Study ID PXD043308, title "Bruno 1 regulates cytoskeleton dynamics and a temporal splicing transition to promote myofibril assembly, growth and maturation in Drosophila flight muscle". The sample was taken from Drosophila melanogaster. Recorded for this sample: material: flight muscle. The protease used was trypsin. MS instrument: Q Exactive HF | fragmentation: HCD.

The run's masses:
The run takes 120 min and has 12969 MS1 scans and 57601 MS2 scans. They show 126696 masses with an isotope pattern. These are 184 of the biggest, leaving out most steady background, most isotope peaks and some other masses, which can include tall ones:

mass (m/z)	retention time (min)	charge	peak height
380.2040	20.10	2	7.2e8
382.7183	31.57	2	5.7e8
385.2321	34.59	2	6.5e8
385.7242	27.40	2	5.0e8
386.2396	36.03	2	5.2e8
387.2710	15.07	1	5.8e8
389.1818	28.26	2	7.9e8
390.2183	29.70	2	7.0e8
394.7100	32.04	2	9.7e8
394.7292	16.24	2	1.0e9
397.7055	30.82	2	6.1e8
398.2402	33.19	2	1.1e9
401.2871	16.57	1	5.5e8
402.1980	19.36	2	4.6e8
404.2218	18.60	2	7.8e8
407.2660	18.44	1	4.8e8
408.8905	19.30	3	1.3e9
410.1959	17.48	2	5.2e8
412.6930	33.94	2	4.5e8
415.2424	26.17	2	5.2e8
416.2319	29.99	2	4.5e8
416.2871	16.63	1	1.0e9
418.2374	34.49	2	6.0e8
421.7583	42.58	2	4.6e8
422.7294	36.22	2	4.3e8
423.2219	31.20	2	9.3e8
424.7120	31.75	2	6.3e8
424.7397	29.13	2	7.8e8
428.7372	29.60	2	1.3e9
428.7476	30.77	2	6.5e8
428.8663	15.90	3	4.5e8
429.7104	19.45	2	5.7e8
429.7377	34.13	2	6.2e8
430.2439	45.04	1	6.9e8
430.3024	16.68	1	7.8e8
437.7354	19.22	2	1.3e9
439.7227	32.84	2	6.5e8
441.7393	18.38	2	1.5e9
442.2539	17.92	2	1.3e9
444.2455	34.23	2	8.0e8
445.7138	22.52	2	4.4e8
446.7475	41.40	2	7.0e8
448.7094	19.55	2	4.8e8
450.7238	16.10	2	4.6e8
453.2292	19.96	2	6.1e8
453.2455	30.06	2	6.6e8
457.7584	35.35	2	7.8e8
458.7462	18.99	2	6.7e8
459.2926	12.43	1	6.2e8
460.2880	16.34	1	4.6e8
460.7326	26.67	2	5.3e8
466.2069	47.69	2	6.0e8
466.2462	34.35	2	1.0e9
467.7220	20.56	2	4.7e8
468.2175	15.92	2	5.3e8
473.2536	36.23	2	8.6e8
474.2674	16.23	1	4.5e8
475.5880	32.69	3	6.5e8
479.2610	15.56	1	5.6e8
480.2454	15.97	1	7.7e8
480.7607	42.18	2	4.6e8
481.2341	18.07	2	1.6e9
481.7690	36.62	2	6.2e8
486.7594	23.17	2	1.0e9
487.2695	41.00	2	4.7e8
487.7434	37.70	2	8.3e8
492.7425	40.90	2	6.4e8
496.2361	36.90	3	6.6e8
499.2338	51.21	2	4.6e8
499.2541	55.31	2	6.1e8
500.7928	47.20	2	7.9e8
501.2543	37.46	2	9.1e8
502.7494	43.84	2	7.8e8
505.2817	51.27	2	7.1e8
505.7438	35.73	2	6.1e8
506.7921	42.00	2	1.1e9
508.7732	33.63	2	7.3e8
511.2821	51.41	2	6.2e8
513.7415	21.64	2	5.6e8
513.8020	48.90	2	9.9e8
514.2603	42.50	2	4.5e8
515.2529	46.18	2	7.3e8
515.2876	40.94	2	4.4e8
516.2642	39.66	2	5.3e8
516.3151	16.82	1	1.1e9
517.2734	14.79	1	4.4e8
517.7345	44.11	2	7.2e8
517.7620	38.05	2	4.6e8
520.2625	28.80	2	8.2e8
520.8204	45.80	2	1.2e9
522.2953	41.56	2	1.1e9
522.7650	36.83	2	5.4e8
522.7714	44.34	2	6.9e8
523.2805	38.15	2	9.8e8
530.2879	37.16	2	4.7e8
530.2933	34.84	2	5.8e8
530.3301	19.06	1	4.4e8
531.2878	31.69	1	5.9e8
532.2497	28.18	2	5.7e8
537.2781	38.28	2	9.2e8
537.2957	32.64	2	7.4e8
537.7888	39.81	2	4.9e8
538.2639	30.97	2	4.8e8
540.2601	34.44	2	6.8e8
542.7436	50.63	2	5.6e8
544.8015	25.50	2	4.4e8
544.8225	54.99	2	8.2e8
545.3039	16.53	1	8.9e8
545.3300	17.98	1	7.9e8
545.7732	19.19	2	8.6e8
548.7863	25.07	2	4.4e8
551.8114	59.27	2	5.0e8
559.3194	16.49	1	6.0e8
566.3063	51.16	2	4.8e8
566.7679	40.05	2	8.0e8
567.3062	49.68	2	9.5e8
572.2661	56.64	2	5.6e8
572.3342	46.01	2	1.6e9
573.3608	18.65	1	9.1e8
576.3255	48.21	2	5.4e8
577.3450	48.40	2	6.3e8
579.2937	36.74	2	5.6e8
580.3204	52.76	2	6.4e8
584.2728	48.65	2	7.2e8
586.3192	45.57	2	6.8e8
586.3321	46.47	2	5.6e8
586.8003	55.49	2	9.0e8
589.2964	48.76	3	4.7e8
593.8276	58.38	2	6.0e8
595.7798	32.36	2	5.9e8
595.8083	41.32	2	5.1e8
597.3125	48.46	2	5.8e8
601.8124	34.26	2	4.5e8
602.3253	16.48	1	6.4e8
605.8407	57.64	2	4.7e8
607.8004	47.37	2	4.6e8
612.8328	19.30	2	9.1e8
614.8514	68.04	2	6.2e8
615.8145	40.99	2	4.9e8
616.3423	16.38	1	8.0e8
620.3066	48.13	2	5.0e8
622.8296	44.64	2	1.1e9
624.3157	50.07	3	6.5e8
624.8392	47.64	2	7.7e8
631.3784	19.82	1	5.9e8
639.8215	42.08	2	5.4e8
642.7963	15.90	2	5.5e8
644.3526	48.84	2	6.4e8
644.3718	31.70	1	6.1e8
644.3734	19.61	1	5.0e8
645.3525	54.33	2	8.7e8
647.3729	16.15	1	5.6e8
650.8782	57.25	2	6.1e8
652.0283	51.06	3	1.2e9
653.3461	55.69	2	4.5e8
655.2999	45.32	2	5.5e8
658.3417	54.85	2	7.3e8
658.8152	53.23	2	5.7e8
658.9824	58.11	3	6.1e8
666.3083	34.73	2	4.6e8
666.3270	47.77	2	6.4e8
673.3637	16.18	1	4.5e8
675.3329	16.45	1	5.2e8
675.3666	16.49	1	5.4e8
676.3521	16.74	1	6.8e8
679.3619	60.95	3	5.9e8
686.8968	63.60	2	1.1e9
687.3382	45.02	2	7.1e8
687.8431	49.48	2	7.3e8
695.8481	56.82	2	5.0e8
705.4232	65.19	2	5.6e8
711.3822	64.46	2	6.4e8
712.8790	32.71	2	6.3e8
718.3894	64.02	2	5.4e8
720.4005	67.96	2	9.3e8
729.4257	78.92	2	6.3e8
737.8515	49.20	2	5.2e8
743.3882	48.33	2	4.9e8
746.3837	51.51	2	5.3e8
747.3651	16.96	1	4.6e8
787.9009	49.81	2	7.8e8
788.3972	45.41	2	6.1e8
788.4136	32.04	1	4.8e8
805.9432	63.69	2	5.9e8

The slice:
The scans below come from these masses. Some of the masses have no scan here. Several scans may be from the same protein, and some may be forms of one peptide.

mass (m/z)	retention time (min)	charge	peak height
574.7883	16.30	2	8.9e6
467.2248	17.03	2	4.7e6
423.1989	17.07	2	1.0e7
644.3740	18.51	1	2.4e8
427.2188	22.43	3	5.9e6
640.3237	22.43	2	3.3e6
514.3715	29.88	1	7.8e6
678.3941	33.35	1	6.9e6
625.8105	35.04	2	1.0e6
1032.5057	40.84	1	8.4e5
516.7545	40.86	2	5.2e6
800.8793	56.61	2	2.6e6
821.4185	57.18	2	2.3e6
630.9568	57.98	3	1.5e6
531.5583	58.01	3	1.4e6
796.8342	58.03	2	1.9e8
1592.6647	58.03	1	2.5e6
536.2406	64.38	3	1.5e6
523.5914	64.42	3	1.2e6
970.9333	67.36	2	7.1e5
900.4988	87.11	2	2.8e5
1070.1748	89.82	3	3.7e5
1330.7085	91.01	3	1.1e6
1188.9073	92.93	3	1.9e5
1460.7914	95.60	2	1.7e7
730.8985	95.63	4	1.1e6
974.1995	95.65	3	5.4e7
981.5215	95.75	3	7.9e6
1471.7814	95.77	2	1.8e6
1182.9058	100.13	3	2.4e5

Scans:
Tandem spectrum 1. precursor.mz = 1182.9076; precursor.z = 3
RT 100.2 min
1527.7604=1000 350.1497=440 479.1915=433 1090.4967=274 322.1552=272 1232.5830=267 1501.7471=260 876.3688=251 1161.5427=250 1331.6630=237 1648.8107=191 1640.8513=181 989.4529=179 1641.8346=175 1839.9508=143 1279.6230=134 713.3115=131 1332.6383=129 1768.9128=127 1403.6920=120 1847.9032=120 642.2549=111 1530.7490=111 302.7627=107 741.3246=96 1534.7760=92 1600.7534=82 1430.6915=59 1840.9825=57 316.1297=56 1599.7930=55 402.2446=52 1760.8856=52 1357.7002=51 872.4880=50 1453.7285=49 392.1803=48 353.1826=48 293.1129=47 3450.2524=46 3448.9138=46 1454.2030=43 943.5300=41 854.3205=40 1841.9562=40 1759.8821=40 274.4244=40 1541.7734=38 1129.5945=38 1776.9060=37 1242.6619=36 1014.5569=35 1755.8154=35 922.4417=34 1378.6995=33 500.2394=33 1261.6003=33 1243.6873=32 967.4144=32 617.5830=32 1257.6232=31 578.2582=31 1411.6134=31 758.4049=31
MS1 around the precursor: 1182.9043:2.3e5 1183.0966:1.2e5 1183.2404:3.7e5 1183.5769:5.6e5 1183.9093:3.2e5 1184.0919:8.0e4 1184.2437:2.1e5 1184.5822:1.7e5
Match: YWEYVYEDSMDLIAKLPVVAATIYC[+57.0215]NTYR, 0.99
From: Probable citrate synthase, mitochondrial (Cs1, Q9W401)
Matched peaks: 1527.7604 y(13), 350.1497 b(2), 479.1915 b(3), 1090.4967 y(8), 322.1552 a(2), 1232.5830 y(10), 876.3688 y(6), 1161.5427 y(9), 1331.6630 y(11), 1640.8513 y(14), 989.4529 y(7), 1839.9508 y(16), 1279.6230 b(22)++, 713.3115 y(5), 1768.9128 y(15), 1403.6920 y(24)++, 642.2549 b(4), 741.3246 b(5), 1534.7760 y(26)++, 1430.6915 y(12), 316.1297 internal-WE, 392.1803 internal-EYV, 293.1129 internal-EY, 1257.6232 y(22)++, 578.2582 internal-WEYV
Further peaks fit a co-eluting peptide: EVAAFAQFGSDLDAATQQLLNR/2 at m/z 1183.09, with 402.2446 y(3), 943.5300 y(8), 1129.5945 y(10), 1357.7002 y(12)

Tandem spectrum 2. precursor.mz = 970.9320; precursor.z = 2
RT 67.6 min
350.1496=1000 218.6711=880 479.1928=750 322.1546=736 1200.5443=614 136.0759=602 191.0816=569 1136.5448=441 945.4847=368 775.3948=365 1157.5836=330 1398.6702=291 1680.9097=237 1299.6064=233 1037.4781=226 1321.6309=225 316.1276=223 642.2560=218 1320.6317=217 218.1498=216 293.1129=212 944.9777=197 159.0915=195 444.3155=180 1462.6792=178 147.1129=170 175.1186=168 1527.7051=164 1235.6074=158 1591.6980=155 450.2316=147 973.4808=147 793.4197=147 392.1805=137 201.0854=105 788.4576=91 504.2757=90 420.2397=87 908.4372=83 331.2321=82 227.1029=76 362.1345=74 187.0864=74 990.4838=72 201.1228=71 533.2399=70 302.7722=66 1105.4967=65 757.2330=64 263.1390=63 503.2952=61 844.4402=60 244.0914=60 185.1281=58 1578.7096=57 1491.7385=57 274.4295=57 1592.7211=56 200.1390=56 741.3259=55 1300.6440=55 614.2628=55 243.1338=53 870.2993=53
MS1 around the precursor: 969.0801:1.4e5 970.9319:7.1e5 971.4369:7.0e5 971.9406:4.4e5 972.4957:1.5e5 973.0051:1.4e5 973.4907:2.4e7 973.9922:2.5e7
Compared with scan 1, the neutral mass is about 1605.85 Da lighter. Shared peaks include scan 1's b(2), b(3), b(4) and b(5).
Match: YWEYVYEDSM[+15.9949]DLIAK, 0.99
From: Probable citrate synthase, mitochondrial (Cs1, Q9W401)
Matched peaks: 350.1496 b(2), 479.1928 b(3), 322.1546 a(2), 1200.5443 y(10), 136.0759 immonium Y, 1136.5448 y(10)-CH4SO, 775.3948 y(7)-H2O, 1398.6702 y(12)-CH4SO, 1299.6064 y(11), 1037.4781 y(9), 316.1276 internal-WE, 642.2560 b(4), 218.1498 y(2), 293.1129 internal-EY, 159.0915 immonium W, 444.3155 y(4), 1462.6792 y(12), 147.1129 y(1), 1235.6074 y(11)-CH4SO, 1591.6980 y(13), 973.4808 y(9)-CH4SO, 793.4197 y(7), 392.1805 internal-EYV, 908.4372 y(8), 331.2321 y(3), 201.1228 y(2)-NH3, 263.1390 internal-YV, 844.4402 y(8)-CH4SO, 185.1281 internal-IA, 200.1390 y(2)-H2O, 741.3259 b(5), 614.2628 a(4)

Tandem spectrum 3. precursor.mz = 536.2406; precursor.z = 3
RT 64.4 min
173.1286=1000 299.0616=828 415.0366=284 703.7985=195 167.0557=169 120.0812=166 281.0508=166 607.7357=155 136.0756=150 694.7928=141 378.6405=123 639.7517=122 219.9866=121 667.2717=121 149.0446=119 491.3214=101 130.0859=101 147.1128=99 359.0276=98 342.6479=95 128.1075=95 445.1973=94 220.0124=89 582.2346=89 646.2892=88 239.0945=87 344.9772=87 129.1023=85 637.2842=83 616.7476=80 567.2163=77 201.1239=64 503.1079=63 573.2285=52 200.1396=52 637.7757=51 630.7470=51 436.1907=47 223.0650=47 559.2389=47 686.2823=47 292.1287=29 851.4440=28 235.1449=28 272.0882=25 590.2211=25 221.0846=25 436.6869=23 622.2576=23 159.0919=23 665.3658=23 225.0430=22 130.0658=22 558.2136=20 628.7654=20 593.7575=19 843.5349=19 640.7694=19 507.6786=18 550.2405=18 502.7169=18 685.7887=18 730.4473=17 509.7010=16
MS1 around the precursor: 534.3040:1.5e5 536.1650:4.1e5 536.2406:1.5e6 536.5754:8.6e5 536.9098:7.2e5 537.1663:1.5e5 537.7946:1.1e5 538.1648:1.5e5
Match: SIDSSLDWSANFVK and a calcium ion in place of two protons (+37.947 Da), position not fixed by the fragments, 0.40
From: Probable citrate synthase, mitochondrial (Cs1, Q9W401), if the peptide is right
Matched peaks: 173.1286 a(2), 703.7985 y(12)++, 120.0812 immonium F, 694.7928 y(12)-H2O++, 130.0859 y(1)-NH3, 147.1128 y(1), 646.2892 y(11)++, 129.1023 y(1)-H2O, 637.2842 y(11)-H2O++, 201.1239 b(2), 637.7757 y(11)-NH3++, 851.4440 y(7), 159.0919 immonium W, 665.3658 y(6), 593.7575 y(10)-H2O++, 550.2405 y(9)-H2O++, 502.7169 y(8)++

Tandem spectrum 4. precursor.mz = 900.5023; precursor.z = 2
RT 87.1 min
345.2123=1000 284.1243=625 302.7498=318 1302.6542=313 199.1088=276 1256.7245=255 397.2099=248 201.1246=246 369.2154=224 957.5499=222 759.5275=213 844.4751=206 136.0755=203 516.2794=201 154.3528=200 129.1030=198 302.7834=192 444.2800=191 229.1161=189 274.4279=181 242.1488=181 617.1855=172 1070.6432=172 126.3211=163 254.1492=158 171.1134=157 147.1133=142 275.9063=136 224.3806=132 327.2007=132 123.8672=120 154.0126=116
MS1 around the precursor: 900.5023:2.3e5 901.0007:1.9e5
Match: PEGLFWLLLTGEVPTK, 0.99
From: Probable citrate synthase, mitochondrial (Cs1, Q9W401)
Matched peaks: 345.2123 y(3), 284.1243 b(3), 199.1088 a(2), 1256.7245 y(11), 397.2099 b(4), 201.1246 internal-EV-CO, 369.2154 a(4), 957.5499 y(9), 844.4751 y(8), 129.1030 y(1)-H2O, 444.2800 y(4), 229.1161 internal-EV, 1070.6432 y(10), 171.1134 internal-GL, 147.1133 y(1), 327.2007 y(3)-H2O

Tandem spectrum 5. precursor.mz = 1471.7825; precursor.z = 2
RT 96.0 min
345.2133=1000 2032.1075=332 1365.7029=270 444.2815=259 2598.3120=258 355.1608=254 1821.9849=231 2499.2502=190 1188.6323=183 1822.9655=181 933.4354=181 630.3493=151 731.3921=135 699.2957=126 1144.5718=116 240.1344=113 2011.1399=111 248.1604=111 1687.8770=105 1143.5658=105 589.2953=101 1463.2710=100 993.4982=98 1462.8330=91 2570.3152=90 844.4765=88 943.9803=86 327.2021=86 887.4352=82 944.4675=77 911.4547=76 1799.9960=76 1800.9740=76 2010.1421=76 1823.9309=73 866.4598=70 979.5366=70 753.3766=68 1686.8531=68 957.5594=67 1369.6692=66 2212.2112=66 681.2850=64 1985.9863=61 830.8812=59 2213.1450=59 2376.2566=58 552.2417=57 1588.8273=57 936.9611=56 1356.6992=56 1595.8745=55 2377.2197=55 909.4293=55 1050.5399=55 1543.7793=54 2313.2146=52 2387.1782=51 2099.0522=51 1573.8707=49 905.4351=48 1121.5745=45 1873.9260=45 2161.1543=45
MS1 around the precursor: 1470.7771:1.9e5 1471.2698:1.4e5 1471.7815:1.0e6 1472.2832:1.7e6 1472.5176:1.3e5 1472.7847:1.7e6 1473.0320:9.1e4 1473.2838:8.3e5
Compared with scan 4, this peptide measures about 1142.56 Da heavier. Recurring here: that scan's y(3), y(4), y(8) and y(9).
Match: VLPAADGGTEPLPEGLFWLLLTGEVPTK and a sodium ion in place of a proton (+21.982 Da), position not fixed by the fragments, 0.90
From: Probable citrate synthase, mitochondrial (Cs1, Q9W401)
Matched peaks: 345.2133 y(3), 2032.1075 y(18), 1365.7029 y(26)++, 444.2815 y(4), 2598.3120 b(25), 355.1608 internal-PAAD, 1821.9849 y(16), 2499.2502 b(24), 1188.6323 y(22)++, 630.3493 y(6), 731.3921 y(7), 240.1344 internal-PAA, 248.1604 y(2), 1463.2710 parent-NH3++, 844.4765 y(8), 327.2021 y(3)-H2O, 911.4547 b(10), 1686.8531 b(17), 957.5594 y(9), 1369.6692 b(14), 1985.9863 b(19), 2376.2566 y(22), 1356.6992 y(26)-H2O++, 2313.2146 b(22), 2099.0522 b(20), 1573.8707 y(14), 1121.5745 b(12), 2161.1543 y(19)

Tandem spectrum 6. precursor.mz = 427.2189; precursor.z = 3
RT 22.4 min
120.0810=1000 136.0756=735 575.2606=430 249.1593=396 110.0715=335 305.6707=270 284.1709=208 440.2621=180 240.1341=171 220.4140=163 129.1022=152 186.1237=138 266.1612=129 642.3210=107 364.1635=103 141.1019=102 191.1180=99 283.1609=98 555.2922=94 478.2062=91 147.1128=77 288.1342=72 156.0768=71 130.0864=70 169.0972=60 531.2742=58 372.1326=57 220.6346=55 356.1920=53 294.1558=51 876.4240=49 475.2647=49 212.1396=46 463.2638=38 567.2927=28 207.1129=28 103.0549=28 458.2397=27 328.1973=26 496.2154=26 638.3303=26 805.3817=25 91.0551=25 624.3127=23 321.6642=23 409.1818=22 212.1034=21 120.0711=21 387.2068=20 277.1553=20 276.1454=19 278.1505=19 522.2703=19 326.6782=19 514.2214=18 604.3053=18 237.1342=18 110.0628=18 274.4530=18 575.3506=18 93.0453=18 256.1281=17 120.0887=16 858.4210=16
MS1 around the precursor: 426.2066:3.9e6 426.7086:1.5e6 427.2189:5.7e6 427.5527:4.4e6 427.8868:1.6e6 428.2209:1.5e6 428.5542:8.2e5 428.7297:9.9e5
Match: FAK[+57.0215]AYSDGVHK, 0.90
From: Probable citrate synthase, mitochondrial (Cs1, Q9W401)
Matched peaks: 120.0810 immonium F, 136.0756 immonium Y, 110.0715 immonium H, 284.1709 y(2), 440.2621 y(4), 129.1022 y(1)-H2O, 266.1612 y(2)-H2O, 642.3210 y(6), 191.1180 a(2), 555.2922 y(5), 147.1128 y(1), 130.0864 y(1)-NH3, 531.2742 y(9)++, 220.6346 y(4)++, 294.1558 internal-GVH, 876.4240 y(8), 475.2647 b(4), 458.2397 b(4)-NH3, 328.1973 internal-AK[+57.0215]A, 638.3303 b(5), 805.3817 y(7), 624.3127 y(6)-H2O, 321.6642 y(6)++, 409.1818 internal-DGVH, 387.2068 b(3)-NH3, 278.1505 y(5)++, 522.2703 y(9)-H2O++, 237.1342 internal-VH, 858.4210 y(8)-H2O

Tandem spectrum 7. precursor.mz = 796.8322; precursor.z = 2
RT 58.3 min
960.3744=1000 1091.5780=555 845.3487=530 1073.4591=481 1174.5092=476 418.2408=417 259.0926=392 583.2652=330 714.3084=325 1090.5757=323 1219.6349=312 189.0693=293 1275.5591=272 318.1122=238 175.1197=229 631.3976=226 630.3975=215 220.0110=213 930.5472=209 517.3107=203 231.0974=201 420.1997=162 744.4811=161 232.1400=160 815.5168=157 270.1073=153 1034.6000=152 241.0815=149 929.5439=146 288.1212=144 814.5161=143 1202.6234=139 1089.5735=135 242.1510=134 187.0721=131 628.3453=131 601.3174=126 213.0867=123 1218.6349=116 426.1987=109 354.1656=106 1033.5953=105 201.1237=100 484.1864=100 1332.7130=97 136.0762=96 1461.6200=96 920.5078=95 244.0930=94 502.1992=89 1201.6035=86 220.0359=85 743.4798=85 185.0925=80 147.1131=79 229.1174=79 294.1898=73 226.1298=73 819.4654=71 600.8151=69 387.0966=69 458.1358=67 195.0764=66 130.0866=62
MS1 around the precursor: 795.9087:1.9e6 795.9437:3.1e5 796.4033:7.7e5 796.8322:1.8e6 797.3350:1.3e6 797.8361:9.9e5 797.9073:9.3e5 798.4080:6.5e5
Match: MGETTIDMMYGGMR, 0.99
From: Probable citrate synthase, mitochondrial (Cs1, Q9W401)
Matched peaks: 960.3744 y(8), 845.3487 y(7), 1073.4591 y(9), 1174.5092 y(10), 583.2652 y(5), 714.3084 y(6), 189.0693 b(2), 1275.5591 y(11), 318.1122 b(3), 175.1197 y(1), 420.1997 y(4), 270.1073 internal-GET-H2O, 288.1212 internal-GET, 136.0762 immonium Y, 1461.6200 y(13), 502.1992 b(5)-H2O

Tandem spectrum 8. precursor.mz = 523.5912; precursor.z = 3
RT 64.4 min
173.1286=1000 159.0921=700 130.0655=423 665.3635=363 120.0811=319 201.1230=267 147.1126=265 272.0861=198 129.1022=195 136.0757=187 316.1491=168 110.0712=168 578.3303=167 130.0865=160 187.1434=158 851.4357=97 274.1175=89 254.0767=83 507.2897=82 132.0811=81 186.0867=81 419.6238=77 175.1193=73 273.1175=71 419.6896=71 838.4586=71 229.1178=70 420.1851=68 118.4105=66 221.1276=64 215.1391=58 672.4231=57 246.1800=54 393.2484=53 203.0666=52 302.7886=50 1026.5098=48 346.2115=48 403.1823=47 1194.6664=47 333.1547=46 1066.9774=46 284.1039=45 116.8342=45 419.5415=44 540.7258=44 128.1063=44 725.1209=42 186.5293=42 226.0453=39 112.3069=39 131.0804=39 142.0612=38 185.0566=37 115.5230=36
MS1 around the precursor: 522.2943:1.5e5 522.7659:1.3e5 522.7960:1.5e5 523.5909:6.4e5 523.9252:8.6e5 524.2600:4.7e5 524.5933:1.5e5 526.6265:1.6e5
Match: SIDSSLDWSANFVK, 0.99
From: Probable citrate synthase, mitochondrial (Cs1, Q9W401)
Matched peaks: 173.1286 a(2), 159.0921 immonium W, 665.3635 y(6), 120.0811 immonium F, 201.1230 b(2), 147.1126 y(1), 129.1022 y(1)-H2O, 316.1491 b(3), 578.3303 y(5), 130.0865 y(1)-NH3, 851.4357 y(7), 274.1175 internal-WS, 507.2897 y(4), 186.0867 internal-AN, 273.1175 internal-SAN, 229.1178 internal-ID, 420.1851 internal-SANF, 246.1800 y(2), 393.2484 y(3), 203.0666 internal-DS, 403.1823 b(4), 333.1547 internal-ANF, 185.0566 internal-DS-H2O

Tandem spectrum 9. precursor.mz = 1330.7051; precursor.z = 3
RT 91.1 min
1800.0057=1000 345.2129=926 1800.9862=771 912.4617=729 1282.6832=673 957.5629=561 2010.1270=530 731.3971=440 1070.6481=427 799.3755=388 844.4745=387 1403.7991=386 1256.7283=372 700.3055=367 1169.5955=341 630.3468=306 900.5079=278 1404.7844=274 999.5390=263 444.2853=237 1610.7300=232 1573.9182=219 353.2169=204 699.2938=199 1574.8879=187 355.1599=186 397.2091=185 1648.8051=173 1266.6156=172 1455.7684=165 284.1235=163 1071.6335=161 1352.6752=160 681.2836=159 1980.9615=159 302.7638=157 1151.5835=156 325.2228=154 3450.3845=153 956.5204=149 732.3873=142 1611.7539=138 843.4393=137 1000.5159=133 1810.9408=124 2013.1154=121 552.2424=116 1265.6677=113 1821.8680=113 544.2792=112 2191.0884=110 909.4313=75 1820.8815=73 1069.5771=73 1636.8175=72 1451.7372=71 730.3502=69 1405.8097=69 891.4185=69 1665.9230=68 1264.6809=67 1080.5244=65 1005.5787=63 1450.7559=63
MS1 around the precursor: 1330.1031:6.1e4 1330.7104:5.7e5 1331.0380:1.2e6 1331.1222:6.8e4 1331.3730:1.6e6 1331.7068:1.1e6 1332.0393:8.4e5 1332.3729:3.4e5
Match: GLSIPEC[+57.0215]QK[+57.0215]VLPAADGGTEPLPEGLFWLLLTGEVPTK, 0.35
From: Probable citrate synthase, mitochondrial (Cs1, Q9W401), if the peptide is right
Matched peaks: 1800.0057 y(16), 345.2129 y(3), 1282.6832 b(11), 957.5629 y(9), 2010.1270 y(18), 731.3971 y(7), 1070.6481 y(10), 799.3755 internal-PEC[+57.0215]QK[+57.0215]V, 844.4745 y(8), 1403.7991 y(12), 1256.7283 y(11), 700.3055 internal-PEC[+57.0215]QK[+57.0215], 1169.5955 b(10), 630.3468 y(6), 900.5079 y(16)++, 444.2853 y(4), 1573.9182 y(14), 353.2169 b(4)-H2O, 355.1599 internal-PAAD, 397.2091 internal-LPEG, 284.1235 internal-PEG, 1980.9615 b(19), 1151.5835 b(10)-H2O, 1265.6677 b(11)-NH3, 544.2792 internal-PEGLF, 2191.0884 b(21), 1636.8175 b(15), 1451.7372 b(27)-H2O++, 1264.6809 b(11)-H2O, 1005.5787 y(18)++, 1450.7559 b(13)

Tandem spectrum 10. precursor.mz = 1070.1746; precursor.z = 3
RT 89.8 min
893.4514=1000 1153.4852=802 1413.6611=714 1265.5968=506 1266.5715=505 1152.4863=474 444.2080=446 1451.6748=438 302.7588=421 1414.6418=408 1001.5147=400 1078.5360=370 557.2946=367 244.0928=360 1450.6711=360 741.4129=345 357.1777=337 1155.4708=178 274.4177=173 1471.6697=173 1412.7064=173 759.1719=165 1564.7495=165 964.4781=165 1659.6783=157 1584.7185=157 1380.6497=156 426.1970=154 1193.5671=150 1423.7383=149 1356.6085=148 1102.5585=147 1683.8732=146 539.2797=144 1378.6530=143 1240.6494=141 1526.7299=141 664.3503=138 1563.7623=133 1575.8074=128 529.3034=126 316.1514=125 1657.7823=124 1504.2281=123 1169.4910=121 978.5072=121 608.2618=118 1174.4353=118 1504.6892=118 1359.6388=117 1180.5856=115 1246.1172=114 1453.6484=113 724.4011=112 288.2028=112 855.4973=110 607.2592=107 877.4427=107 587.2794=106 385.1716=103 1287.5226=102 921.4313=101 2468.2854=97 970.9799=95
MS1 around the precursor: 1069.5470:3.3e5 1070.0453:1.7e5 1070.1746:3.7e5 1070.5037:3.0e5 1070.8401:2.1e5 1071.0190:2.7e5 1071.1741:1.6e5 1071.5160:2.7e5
Match: SIDSSLDWSANFVKMLGYDNAPFTELMR at M+1, 0.60; or SIDSSLDWSAN[+0.9840]FVKMLGYDNAPFTELMR, 0.30
Deamidation and a 13C precursor both add about 1 Da.
From: Probable citrate synthase, mitochondrial (Cs1, Q9W401)
Matched peaks for the first candidate: 893.4514 y(7), 1413.6611 y(12), 1451.6748 b(26)++, 1078.5360 y(9), 964.4781 y(8), 1193.5671 y(10), 1356.6085 y(11), 1526.7299 y(13), 316.1514 b(3), 1657.7823 y(14), 1504.2281 y(26)++, 1359.6388 y(23)++, 385.1716 b(4)-H2O

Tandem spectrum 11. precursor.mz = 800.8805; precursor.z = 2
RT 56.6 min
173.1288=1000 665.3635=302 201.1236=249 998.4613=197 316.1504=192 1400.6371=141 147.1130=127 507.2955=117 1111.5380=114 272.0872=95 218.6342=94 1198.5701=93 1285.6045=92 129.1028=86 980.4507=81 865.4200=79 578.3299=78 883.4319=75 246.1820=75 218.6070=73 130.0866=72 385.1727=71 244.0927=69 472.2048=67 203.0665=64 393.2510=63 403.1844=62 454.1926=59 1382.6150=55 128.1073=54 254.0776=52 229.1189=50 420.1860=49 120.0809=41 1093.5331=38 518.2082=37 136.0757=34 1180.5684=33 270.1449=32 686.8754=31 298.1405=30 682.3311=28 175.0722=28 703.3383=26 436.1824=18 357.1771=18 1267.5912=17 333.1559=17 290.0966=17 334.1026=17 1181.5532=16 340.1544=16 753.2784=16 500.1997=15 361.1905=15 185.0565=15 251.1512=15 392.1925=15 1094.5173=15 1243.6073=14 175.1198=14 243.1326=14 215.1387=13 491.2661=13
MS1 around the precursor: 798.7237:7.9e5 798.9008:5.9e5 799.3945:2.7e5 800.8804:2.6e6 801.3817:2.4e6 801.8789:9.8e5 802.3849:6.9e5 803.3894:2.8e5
Relative to scan 8, the neutral mass is about 31.99 Da heavier. The peaks in common include scan 8's b(3), b(4), y(1), y(2), y(3), y(4), y(5) and y(6). Moved by the same mass: that scan's y(7) to 883.4319.
Match: SIDSSLDW[+31.9898]SANFVK, 0.90
From: Probable citrate synthase, mitochondrial (Cs1, Q9W401)
Matched peaks: 173.1288 a(2), 665.3635 y(6), 201.1236 b(2), 998.4613 y(8), 316.1504 b(3), 1400.6371 y(12), 147.1130 y(1), 507.2955 y(4), 1111.5380 y(9), 272.0872 internal-DSS-H2O, 1198.5701 y(10), 1285.6045 y(11), 129.1028 y(1)-H2O, 980.4507 y(8)-H2O, 865.4200 y(7)-H2O, 578.3299 y(5), 883.4319 y(7), 246.1820 y(2), 130.0866 y(1)-NH3, 385.1727 b(4)-H2O, 472.2048 b(5)-H2O, 203.0665 internal-DS, 393.2510 y(3), 403.1844 b(4), 1382.6150 y(12)-H2O, 229.1189 internal-ID, 420.1860 internal-SANF, 120.0809 immonium F, 1093.5331 y(9)-H2O, 1180.5684 y(10)-H2O, 298.1405 b(3)-H2O, 175.0722 internal-SS, 1267.5912 y(11)-H2O, 333.1559 internal-ANF, 290.0966 internal-DSS, 334.1026 internal-DW[+31.9898], 1181.5532 y(10)-NH3, 361.1905 internal-NFV, 185.0565 internal-DS-H2O, 1094.5173 y(9)-NH3

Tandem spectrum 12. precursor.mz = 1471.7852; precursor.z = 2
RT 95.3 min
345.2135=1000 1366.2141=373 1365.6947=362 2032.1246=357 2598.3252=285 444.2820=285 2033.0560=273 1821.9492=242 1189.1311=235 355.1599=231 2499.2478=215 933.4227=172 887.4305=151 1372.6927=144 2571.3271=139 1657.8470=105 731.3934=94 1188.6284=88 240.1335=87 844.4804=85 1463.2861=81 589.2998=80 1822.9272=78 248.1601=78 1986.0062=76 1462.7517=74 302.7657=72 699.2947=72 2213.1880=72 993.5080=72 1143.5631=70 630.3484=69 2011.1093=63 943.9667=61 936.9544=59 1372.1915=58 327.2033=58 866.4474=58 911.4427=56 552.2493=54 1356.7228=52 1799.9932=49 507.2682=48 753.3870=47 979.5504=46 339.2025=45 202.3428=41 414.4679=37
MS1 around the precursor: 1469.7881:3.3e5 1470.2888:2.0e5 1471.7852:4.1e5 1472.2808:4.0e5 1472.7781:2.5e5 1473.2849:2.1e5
Match: VLPAADGGTEPLPEGLFWLLLTGEVPTK and a sodium ion in place of a proton (+21.982 Da), position not fixed by the fragments, 0.40
From: Probable citrate synthase, mitochondrial (Cs1, Q9W401), if the peptide is right
Matched peaks: 345.2135 y(3), 1365.6947 y(26)++, 2598.3252 b(25), 444.2820 y(4), 2499.2478 b(24), 933.4227 b(10), 731.3934 y(7), 240.1335 internal-PAA, 844.4804 y(8), 1463.2861 parent-NH3++, 589.2998 b(6), 248.1601 y(2), 1986.0062 b(19), 1462.7517 parent-H2O++, 1143.5631 b(12), 630.3484 y(6), 327.2033 y(3)-H2O, 1356.7228 y(26)-H2O++, 1799.9932 y(16)

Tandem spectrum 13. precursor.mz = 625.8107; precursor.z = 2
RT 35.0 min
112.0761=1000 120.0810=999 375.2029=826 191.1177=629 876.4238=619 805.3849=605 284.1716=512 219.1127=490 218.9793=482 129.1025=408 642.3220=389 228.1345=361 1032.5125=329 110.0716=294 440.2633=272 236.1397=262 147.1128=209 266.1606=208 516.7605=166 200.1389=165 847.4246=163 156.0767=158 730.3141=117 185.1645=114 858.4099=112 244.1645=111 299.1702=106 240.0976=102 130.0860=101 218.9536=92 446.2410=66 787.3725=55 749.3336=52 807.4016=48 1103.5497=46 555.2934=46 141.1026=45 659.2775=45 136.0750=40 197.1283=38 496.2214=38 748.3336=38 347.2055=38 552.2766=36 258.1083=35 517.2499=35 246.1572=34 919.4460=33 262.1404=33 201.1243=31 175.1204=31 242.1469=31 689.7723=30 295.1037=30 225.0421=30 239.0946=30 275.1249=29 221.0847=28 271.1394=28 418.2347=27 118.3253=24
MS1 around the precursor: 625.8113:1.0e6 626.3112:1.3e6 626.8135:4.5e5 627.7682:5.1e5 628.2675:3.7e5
Against scan 6, the neutral mass is about 29.03 Da lighter. Recurring here: scan 6's y(1), y(2), y(4), y(5), y(6), y(7) and y(8). Shifted by that mass, divided by the ion's charge: scan 6's b(4) to 446.2410, y(9)++ to 516.7605.
Match: FAK[+27.9949]AYSDGVHK, 0.90
From: Probable citrate synthase, mitochondrial (Cs1, Q9W401)
Matched peaks: 120.0810 immonium F, 375.2029 b(3), 191.1177 a(2), 876.4238 y(8), 805.3849 y(7), 284.1716 y(2), 219.1127 b(2), 129.1025 y(1)-H2O, 642.3220 y(6), 228.1345 internal-AK[+27.9949], 1032.5125 y(9), 110.0716 immonium H, 440.2633 y(4), 147.1128 y(1), 266.1606 y(2)-H2O, 516.7605 y(9)++, 200.1389 internal-AK[+27.9949]-CO, 858.4099 y(8)-H2O, 299.1702 internal-AK[+27.9949]A, 130.0860 y(1)-NH3, 446.2410 b(4), 787.3725 y(7)-H2O, 1103.5497 y(10), 555.2934 y(5), 136.0750 immonium Y, 347.2055 a(3), 552.2766 y(10)++

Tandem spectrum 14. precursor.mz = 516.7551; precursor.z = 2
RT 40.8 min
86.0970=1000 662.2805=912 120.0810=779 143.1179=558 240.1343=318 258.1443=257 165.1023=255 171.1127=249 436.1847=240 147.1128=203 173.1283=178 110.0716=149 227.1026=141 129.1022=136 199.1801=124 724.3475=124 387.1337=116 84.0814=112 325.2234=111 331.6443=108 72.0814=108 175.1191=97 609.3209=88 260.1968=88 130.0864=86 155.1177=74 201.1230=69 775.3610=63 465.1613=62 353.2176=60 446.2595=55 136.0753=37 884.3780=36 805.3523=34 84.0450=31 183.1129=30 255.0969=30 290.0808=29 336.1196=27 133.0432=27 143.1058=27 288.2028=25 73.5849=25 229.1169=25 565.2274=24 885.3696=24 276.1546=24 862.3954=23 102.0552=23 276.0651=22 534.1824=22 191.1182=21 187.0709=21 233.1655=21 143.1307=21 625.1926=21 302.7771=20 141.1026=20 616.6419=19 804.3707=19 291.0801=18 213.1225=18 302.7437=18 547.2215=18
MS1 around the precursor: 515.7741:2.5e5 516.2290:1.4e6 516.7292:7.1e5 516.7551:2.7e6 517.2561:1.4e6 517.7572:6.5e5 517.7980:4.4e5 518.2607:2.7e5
Match: GLSIPEC[+57.0215]Q[+0.9840]K, 0.99
From: Probable citrate synthase, mitochondrial (Cs1, Q9W401)
Matched peaks: 86.0970 immonium L/I, 662.2805 y(5), 143.1179 a(2), 240.1343 b(3)-H2O, 258.1443 b(3), 171.1127 b(2), 436.1847 y(3), 147.1128 y(1), 173.1283 internal-LS-CO, 227.1026 internal-PE, 129.1022 y(1)-H2O, 387.1337 internal-PEC[+57.0215], 84.0814 immonium K-NH3, 331.6443 y(5)++, 130.0864 y(1)-NH3, 201.1230 internal-LS, 775.3610 y(6), 353.2176 b(4)-H2O, 84.0450 immonium E-H2O, 183.1129 internal-LS-H2O, 290.0808 internal-EC[+57.0215], 133.0432 immonium C(cam), 565.2274 y(4), 276.1546 y(2), 862.3954 y(7), 102.0552 immonium E, 547.2215 y(4)-H2O

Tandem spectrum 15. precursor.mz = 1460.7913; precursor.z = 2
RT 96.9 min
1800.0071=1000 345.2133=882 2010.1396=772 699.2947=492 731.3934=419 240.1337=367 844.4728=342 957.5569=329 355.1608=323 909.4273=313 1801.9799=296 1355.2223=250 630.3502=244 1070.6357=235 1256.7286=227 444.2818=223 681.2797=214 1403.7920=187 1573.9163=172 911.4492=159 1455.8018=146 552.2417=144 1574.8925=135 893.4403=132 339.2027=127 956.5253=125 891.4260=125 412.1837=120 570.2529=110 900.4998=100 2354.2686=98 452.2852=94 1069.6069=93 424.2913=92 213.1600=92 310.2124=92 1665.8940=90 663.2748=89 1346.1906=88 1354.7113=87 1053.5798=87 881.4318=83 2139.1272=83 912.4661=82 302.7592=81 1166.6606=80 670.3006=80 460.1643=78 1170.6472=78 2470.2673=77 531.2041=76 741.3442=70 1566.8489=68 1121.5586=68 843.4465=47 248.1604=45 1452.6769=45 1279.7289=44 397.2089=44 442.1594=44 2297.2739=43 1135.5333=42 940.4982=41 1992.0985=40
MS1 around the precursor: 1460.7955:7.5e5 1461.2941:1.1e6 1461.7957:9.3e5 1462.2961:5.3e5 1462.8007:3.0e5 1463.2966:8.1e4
Compared with scan 5, the neutral mass is about 21.98 Da lighter. Shared peaks include scan 5's b(10), y(2), y(3), y(4), y(6), y(7), y(8) and y(9). Moved by the same mass, divided by the ion's charge: that scan's y(16) to 1800.0071, y(18) to 2010.1396, y(22) to 2354.2686, y(26)++ to 1354.7113.
Match: VLPAADGGTEPLPEGLFWLLLTGEVPTK, 0.99
From: Probable citrate synthase, mitochondrial (Cs1, Q9W401)
Matched peaks: 1800.0071 y(16), 345.2133 y(3), 2010.1396 y(18), 731.3934 y(7), 240.1337 internal-PAA, 844.4728 y(8), 957.5569 y(9), 355.1608 internal-PAAD, 1355.2223 y(26)++ iso1, 630.3502 y(6), 1070.6357 y(10), 1256.7286 y(11), 444.2818 y(4), 1403.7920 y(12), 1573.9163 y(14), 911.4492 b(10), 893.4403 b(10)-H2O, 412.1837 internal-PAADG, 900.4998 y(16)++, 2354.2686 y(22), 452.2852 b(5), 424.2913 a(5), 213.1600 b(2), 310.2124 b(3), 1346.1906 y(26)-NH3++, 1354.7113 y(26)++, 248.1604 y(2), 397.2089 internal-LPEG, 2297.2739 y(21), 1992.0985 y(18)-H2O

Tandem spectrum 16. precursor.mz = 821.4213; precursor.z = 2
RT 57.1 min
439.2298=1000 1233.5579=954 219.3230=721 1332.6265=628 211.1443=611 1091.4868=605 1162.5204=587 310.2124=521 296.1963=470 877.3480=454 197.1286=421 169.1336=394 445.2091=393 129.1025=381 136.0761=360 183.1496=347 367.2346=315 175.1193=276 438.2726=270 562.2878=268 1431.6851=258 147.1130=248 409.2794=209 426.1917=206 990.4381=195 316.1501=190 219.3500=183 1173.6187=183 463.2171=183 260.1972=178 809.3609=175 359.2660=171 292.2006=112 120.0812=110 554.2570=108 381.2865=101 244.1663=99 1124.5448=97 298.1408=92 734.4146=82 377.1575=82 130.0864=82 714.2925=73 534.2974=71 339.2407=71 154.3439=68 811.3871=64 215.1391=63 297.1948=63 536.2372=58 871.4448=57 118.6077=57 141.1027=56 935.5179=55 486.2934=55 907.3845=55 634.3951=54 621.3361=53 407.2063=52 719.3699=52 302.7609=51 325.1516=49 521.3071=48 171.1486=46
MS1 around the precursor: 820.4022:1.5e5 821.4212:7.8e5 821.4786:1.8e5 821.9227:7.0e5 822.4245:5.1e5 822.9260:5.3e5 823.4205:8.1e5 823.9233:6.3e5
Match: LPVVAATIYC[+57.0215]N[+0.9840]TYR, 0.99
From: Probable citrate synthase, mitochondrial (Cs1, Q9W401)
Matched peaks: 439.2298 y(3), 1233.5579 y(10), 1332.6265 y(11), 211.1443 b(2), 1091.4868 y(8), 1162.5204 y(9), 310.2124 b(3), 296.1963 internal-PVV, 877.3480 y(6), 197.1286 internal-PV, 169.1336 internal-PV-CO, 136.0761 immonium Y, 183.1496 a(2), 367.2346 internal-PVVA, 175.1193 y(1), 438.2726 internal-PVVAA, 1431.6851 y(12), 409.2794 b(4), 990.4381 y(7), 292.2006 b(3)-H2O, 554.2570 y(4), 381.2865 a(4), 714.2925 y(5), 215.1391 internal-TI, 634.3951 b(7)-H2O

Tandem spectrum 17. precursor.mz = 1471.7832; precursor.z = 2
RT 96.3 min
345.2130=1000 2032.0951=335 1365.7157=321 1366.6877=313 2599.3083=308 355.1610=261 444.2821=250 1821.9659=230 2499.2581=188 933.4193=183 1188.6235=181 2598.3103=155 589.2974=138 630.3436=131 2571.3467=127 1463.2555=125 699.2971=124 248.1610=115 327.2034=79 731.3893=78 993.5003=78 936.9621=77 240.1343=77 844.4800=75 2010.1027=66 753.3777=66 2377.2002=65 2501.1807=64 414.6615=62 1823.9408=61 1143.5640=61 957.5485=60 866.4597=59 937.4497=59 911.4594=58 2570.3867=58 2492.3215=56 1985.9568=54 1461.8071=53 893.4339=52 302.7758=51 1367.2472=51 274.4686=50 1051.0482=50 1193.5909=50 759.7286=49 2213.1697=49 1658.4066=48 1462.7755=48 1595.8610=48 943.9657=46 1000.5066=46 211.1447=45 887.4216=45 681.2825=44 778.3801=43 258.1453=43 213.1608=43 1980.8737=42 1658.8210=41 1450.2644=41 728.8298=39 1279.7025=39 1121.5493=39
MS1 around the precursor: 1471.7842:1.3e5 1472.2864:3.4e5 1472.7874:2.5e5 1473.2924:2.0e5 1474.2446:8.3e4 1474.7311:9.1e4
Match: VLPAADGGTEPLPEGLFWLLLTGEVPTK and a sodium ion in place of a proton (+21.982 Da), position not fixed by the fragments, 0.40
From: Probable citrate synthase, mitochondrial (Cs1, Q9W401), if the peptide is right
Matched peaks: 345.2130 y(3), 1365.7157 y(26)++, 2599.3083 b(25) iso1, 444.2821 y(4), 2499.2581 b(24), 933.4193 b(10), 2598.3103 b(25), 589.2974 b(6), 630.3436 y(6), 1463.2555 parent-NH3++, 248.1610 y(2), 327.2034 y(3)-H2O, 731.3893 y(7), 240.1343 internal-PAA, 844.4800 y(8), 2010.1027 y(18), 1143.5640 b(12), 957.5485 y(9), 1462.7755 parent-H2O++, 211.1447 internal-LP, 213.1608 b(2)

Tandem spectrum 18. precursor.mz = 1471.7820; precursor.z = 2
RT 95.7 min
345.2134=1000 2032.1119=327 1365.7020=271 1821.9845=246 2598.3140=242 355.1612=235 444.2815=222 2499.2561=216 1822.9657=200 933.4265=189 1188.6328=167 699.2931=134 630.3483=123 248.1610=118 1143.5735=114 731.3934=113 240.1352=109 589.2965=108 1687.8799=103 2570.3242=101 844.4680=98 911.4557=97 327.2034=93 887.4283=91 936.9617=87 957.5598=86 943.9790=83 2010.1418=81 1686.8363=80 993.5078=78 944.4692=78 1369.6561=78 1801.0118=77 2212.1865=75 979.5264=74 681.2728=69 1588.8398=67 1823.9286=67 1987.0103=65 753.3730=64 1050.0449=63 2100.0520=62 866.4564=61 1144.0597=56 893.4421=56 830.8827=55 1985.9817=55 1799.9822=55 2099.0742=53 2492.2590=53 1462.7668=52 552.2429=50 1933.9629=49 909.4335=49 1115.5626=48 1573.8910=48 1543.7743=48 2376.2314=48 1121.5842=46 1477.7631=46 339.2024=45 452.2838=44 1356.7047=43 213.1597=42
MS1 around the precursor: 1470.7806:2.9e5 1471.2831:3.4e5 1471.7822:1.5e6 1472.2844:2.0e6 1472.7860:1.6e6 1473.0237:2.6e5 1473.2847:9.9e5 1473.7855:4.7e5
The same precursor as scan 5 and at about the same time. The peaks in common include scan 5's y(8), y(9), y(14), y(16), y(18), y(22), y(22)++ and y(26)++.
Match: VLPAADGGTEPLPEGLFWLLLTGEVPTK with a sodium ion in place of a proton (+21.982 Da) (unlocalised), 0.90
From: Probable citrate synthase, mitochondrial (Cs1, Q9W401)
Matched peaks: 345.2134 y(3), 2032.1119 y(18), 1365.7020 y(26)++, 1821.9845 y(16), 2598.3140 b(25), 355.1612 internal-PAAD, 444.2815 y(4), 2499.2561 b(24), 1188.6328 y(22)++, 630.3483 y(6), 248.1610 y(2), 731.3934 y(7), 240.1352 internal-PAA, 844.4680 y(8), 911.4557 b(10), 327.2034 y(3)-H2O, 957.5598 y(9), 1686.8363 b(17), 1369.6561 b(14), 2212.1865 b(21), 893.4421 b(10)-H2O, 1985.9817 b(19), 2099.0742 b(20), 1462.7668 parent-H2O++, 1573.8910 y(14), 2376.2314 y(22), 1121.5842 b(12), 452.2838 b(5), 1356.7047 y(26)-H2O++, 213.1597 b(2)

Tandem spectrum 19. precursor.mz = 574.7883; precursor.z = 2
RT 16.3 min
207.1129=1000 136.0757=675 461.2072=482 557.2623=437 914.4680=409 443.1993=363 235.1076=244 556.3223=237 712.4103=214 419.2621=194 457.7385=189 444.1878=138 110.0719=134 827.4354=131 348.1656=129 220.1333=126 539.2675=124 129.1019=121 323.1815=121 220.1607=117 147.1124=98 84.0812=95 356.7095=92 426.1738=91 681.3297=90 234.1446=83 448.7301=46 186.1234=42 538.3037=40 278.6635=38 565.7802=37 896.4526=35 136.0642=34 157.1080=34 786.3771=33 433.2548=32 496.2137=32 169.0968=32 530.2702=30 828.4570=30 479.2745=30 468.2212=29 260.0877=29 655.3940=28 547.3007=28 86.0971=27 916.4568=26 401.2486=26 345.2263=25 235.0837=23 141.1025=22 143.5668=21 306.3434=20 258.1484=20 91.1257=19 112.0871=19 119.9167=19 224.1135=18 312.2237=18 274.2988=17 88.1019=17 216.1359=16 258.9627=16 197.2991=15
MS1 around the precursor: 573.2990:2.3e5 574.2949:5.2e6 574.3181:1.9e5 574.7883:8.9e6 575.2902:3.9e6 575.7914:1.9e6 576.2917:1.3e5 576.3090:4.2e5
Match: AYSDGVHK[+57.0215]SK, 0.75
From: Probable citrate synthase, mitochondrial (Cs1, Q9W401), if the peptide is right
Matched peaks: 207.1129 a(2), 136.0757 immonium Y, 914.4680 y(8), 235.1076 b(2), 556.3223 y(4), 712.4103 y(6), 419.2621 y(3), 457.7385 y(8)++, 110.0719 immonium H, 827.4354 y(7), 539.2675 y(9)++, 129.1019 y(1)-H2O, 323.1815 internal-HK[+57.0215], 147.1124 y(1), 84.0812 immonium K-NH3, 356.7095 y(6)++, 234.1446 y(2), 448.7301 y(8)-H2O++, 538.3037 y(4)-H2O, 565.7802 parent-H2O++, 896.4526 y(8)-H2O, 530.2702 y(9)-H2O++, 479.2745 internal-GVHK[+57.0215], 260.0877 internal-SDG, 655.3940 y(5), 401.2486 y(3)-H2O, 216.1359 y(2)-H2O

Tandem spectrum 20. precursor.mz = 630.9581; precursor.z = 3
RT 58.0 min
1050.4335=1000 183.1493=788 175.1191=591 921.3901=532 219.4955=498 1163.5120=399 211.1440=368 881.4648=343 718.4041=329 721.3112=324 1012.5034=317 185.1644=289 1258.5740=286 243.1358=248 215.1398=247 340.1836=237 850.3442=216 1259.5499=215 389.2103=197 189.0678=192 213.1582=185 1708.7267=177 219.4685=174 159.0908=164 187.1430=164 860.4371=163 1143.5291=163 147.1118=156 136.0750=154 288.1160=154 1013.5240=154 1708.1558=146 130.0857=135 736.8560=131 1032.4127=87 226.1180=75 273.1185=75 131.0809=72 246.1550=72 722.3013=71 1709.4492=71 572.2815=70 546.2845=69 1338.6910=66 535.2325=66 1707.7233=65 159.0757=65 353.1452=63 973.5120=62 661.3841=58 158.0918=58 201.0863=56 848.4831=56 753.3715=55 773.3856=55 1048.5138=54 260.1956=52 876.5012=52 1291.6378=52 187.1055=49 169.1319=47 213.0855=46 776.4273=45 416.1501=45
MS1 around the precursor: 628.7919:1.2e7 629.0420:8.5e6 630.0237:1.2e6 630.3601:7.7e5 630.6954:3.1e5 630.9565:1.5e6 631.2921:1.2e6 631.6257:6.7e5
Relative to scan 7, this peptide measures about 298.20 Da heavier. Shared peaks include that scan's b(2). Shifted by that mass: scan 7's y(4) to 718.4041 (y(7) here), y(5) to 881.4648 (y(8) here), y(6) to 1012.5034 (y(9) here), y(7) to 1143.5291 (y(10) here), y(8) to 1258.5740 (y(11) here).
Match: MGETTIDMMYGGMRGIK, 0.99
From: Probable citrate synthase, mitochondrial (Cs1, Q9W401)
Matched peaks: 881.4648 y(8), 718.4041 y(7), 1012.5034 y(9), 1258.5740 y(11), 189.0678 b(2), 1143.5291 y(10), 147.1118 y(1), 136.0750 immonium Y, 288.1160 internal-GET, 130.0857 y(1)-NH3, 736.8560 y(13)++, 572.2815 y(10)++, 661.3841 y(6), 260.1956 y(2)

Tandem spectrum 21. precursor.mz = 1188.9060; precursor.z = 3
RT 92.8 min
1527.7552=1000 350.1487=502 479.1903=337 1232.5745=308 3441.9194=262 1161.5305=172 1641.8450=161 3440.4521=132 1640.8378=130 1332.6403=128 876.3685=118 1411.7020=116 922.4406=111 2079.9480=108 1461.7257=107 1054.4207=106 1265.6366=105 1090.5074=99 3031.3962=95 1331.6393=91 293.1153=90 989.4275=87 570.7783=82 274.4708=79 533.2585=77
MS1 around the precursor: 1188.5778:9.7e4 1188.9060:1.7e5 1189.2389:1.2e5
Match: YWEYVYEDSM[+15.9949]DLIAKLPVVAATIYC[+57.0215]NTYR at M+2, 0.90
From: Probable citrate synthase, mitochondrial (Cs1, Q9W401)
Matched peaks: 1527.7552 y(13), 350.1487 b(2), 479.1903 b(3), 1232.5745 y(10), 1161.5305 y(9), 1641.8450 y(14) iso1, 1640.8378 y(14), 1332.6403 y(11) iso1, 876.3685 y(6), 1411.7020 y(24)++, 1265.6366 y(22)++, 1090.5074 y(8), 1331.6393 y(11), 293.1153 internal-EY

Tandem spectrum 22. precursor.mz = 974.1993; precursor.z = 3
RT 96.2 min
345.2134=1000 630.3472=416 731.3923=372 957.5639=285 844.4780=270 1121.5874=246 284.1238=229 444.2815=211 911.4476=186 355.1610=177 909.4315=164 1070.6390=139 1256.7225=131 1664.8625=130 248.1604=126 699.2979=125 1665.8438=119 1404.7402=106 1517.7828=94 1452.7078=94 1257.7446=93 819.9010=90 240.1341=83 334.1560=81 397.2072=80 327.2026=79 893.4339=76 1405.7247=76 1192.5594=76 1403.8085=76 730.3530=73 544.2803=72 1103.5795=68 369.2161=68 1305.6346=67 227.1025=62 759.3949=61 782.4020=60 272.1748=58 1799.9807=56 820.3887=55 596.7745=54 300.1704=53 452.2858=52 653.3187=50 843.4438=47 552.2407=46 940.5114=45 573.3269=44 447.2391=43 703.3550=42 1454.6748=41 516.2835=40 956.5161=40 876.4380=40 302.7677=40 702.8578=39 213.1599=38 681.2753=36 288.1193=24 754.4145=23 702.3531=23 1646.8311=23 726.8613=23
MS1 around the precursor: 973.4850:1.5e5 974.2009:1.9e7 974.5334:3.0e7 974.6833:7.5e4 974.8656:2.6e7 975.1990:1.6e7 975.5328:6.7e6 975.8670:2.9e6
Same neutral mass as scan 15, at another charge. Recurring here: that scan's y(6), y(7), y(8), y(9), y(10), y(11), y(12) and y(16).
Match: VLPAADGGTEPLPEGLFWLLLTGEVPTK, 0.99
From: Probable citrate synthase, mitochondrial (Cs1, Q9W401)
Matched peaks: 345.2134 y(3), 630.3472 y(6), 731.3923 y(7), 957.5639 y(9), 844.4780 y(8), 1121.5874 b(12), 284.1238 internal-PEG, 444.2815 y(4), 911.4476 b(10), 355.1610 internal-PAAD, 1070.6390 y(10), 1256.7225 y(11), 1664.8625 b(17), 248.1604 y(2), 1517.7828 b(16), 240.1341 internal-PAA, 334.1560 internal-FW, 397.2072 internal-LPEG, 327.2026 y(3)-H2O, 893.4339 b(10)-H2O, 1403.8085 y(12), 730.3530 internal-PEGLFW, 544.2803 internal-PEGLF, 1103.5795 b(12)-H2O, 227.1025 internal-EP, 782.4020 b(9), 272.1748 internal-WL-CO, 1799.9807 y(16), 300.1704 internal-WL, 452.2858 b(5), 573.3269 y(5), 447.2391 internal-LFW, 213.1599 b(2), 288.1193 internal-GTE, 754.4145 a(9), 1646.8311 b(17)-H2O

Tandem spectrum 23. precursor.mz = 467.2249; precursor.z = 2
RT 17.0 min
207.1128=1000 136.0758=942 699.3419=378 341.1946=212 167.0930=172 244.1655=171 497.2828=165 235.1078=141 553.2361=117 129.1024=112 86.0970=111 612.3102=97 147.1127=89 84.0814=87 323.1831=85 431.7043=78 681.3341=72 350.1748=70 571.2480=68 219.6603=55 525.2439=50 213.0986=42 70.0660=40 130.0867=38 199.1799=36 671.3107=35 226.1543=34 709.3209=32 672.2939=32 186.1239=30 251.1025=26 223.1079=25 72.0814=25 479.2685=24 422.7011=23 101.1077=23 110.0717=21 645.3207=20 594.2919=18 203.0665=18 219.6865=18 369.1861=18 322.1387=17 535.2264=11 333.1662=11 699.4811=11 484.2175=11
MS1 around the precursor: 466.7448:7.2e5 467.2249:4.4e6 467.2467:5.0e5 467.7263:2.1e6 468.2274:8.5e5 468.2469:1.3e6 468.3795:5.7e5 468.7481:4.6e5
Match: AYSDGVH[+57.0215]K, 0.90
From: Probable citrate synthase, mitochondrial (Cs1, Q9W401)
Matched peaks: 207.1128 a(2), 136.0758 immonium Y, 699.3419 y(6), 341.1946 y(2), 497.2828 y(4), 235.1078 b(2), 129.1024 y(1)-H2O, 612.3102 y(5), 147.1127 y(1), 84.0814 immonium K-NH3, 323.1831 y(2)-H2O, 431.7043 y(7)++, 681.3341 y(6)-H2O, 350.1748 y(6)++, 130.0867 y(1)-NH3, 251.1025 internal-YS, 223.1079 internal-YS-CO, 72.0814 immonium V, 422.7011 y(7)-H2O++, 101.1077 immonium K, 110.0717 immonium H, 203.0665 internal-SD, 322.1387 b(3)

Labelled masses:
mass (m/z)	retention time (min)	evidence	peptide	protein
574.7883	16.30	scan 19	AYSDGVHK[+57.0215]SK (uncertain)	Cs1, if the peptide is right
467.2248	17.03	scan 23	AYSDGVH[+57.0215]K	Cs1
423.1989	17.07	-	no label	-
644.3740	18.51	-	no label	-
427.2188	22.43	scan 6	FAK[+57.0215]AYSDGVHK	Cs1
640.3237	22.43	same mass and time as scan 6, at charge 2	FAK[+57.0215]AYSDGVHK	Cs1
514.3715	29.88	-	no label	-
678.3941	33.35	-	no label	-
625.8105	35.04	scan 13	FAK[+27.9949]AYSDGVHK	Cs1
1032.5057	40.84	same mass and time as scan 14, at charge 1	GLSIPEC[+57.0215]Q[+0.9840]K	Cs1
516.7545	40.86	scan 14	GLSIPEC[+57.0215]Q[+0.9840]K	Cs1
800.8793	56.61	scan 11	SIDSSLDW[+31.9898]SANFVK	Cs1
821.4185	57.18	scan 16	LPVVAATIYC[+57.0215]N[+0.9840]TYR	Cs1
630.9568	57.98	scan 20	MGETTIDMMYGGMRGIK	Cs1
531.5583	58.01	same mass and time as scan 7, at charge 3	MGETTIDMMYGGMR	Cs1
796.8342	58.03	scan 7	MGETTIDMMYGGMR	Cs1
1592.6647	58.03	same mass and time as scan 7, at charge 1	MGETTIDMMYGGMR	Cs1
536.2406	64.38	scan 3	SIDSSLDWSANFVK plus a calcium ion in place of two protons (+37.947 Da), site not determined (only a guess)	Cs1, if the peptide is right
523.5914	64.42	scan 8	SIDSSLDWSANFVK	Cs1
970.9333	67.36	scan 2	YWEYVYEDSM[+15.9949]DLIAK	Cs1
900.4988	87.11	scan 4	PEGLFWLLLTGEVPTK	Cs1
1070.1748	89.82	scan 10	SIDSSLDWSANFVKMLGYDNAPFTELMR at M+1 (uncertain)	Cs1
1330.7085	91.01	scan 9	GLSIPEC[+57.0215]QK[+57.0215]VLPAADGGTEPLPEGLFWLLLTGEVPTK (only a guess)	Cs1, if the peptide is right
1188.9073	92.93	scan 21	YWEYVYEDSM[+15.9949]DLIAKLPVVAATIYC[+57.0215]NTYR at M+2	Cs1
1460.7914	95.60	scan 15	VLPAADGGTEPLPEGLFWLLLTGEVPTK	Cs1
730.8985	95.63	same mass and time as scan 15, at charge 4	VLPAADGGTEPLPEGLFWLLLTGEVPTK	Cs1
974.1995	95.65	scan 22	VLPAADGGTEPLPEGLFWLLLTGEVPTK	Cs1
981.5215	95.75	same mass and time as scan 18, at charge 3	VLPAADGGTEPLPEGLFWLLLTGEVPTK + a sodium ion in place of a proton (+21.982 Da) (site open)	Cs1
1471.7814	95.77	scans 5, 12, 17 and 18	VLPAADGGTEPLPEGLFWLLLTGEVPTK and a sodium ion in place of a proton (+21.982 Da), position not fixed by the fragments	Cs1
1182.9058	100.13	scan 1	YWEYVYEDSMDLIAKLPVVAATIYC[+57.0215]NTYR	Cs1

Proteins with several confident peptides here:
- Scans 1, 2, 4, 5, 6, 7, 8, 10, 11, 13, 14, 15, 16, 18, 20, 21, 22 and 23: 12 peptides of Probable citrate synthase, mitochondrial (Cs1, Q9W401). These scans cover residues 61-77, 96-132, 182-192, 195-223 and 230-257 of its 464 residues. Scans 3, 9, 12, 17 and 19 may belong here too.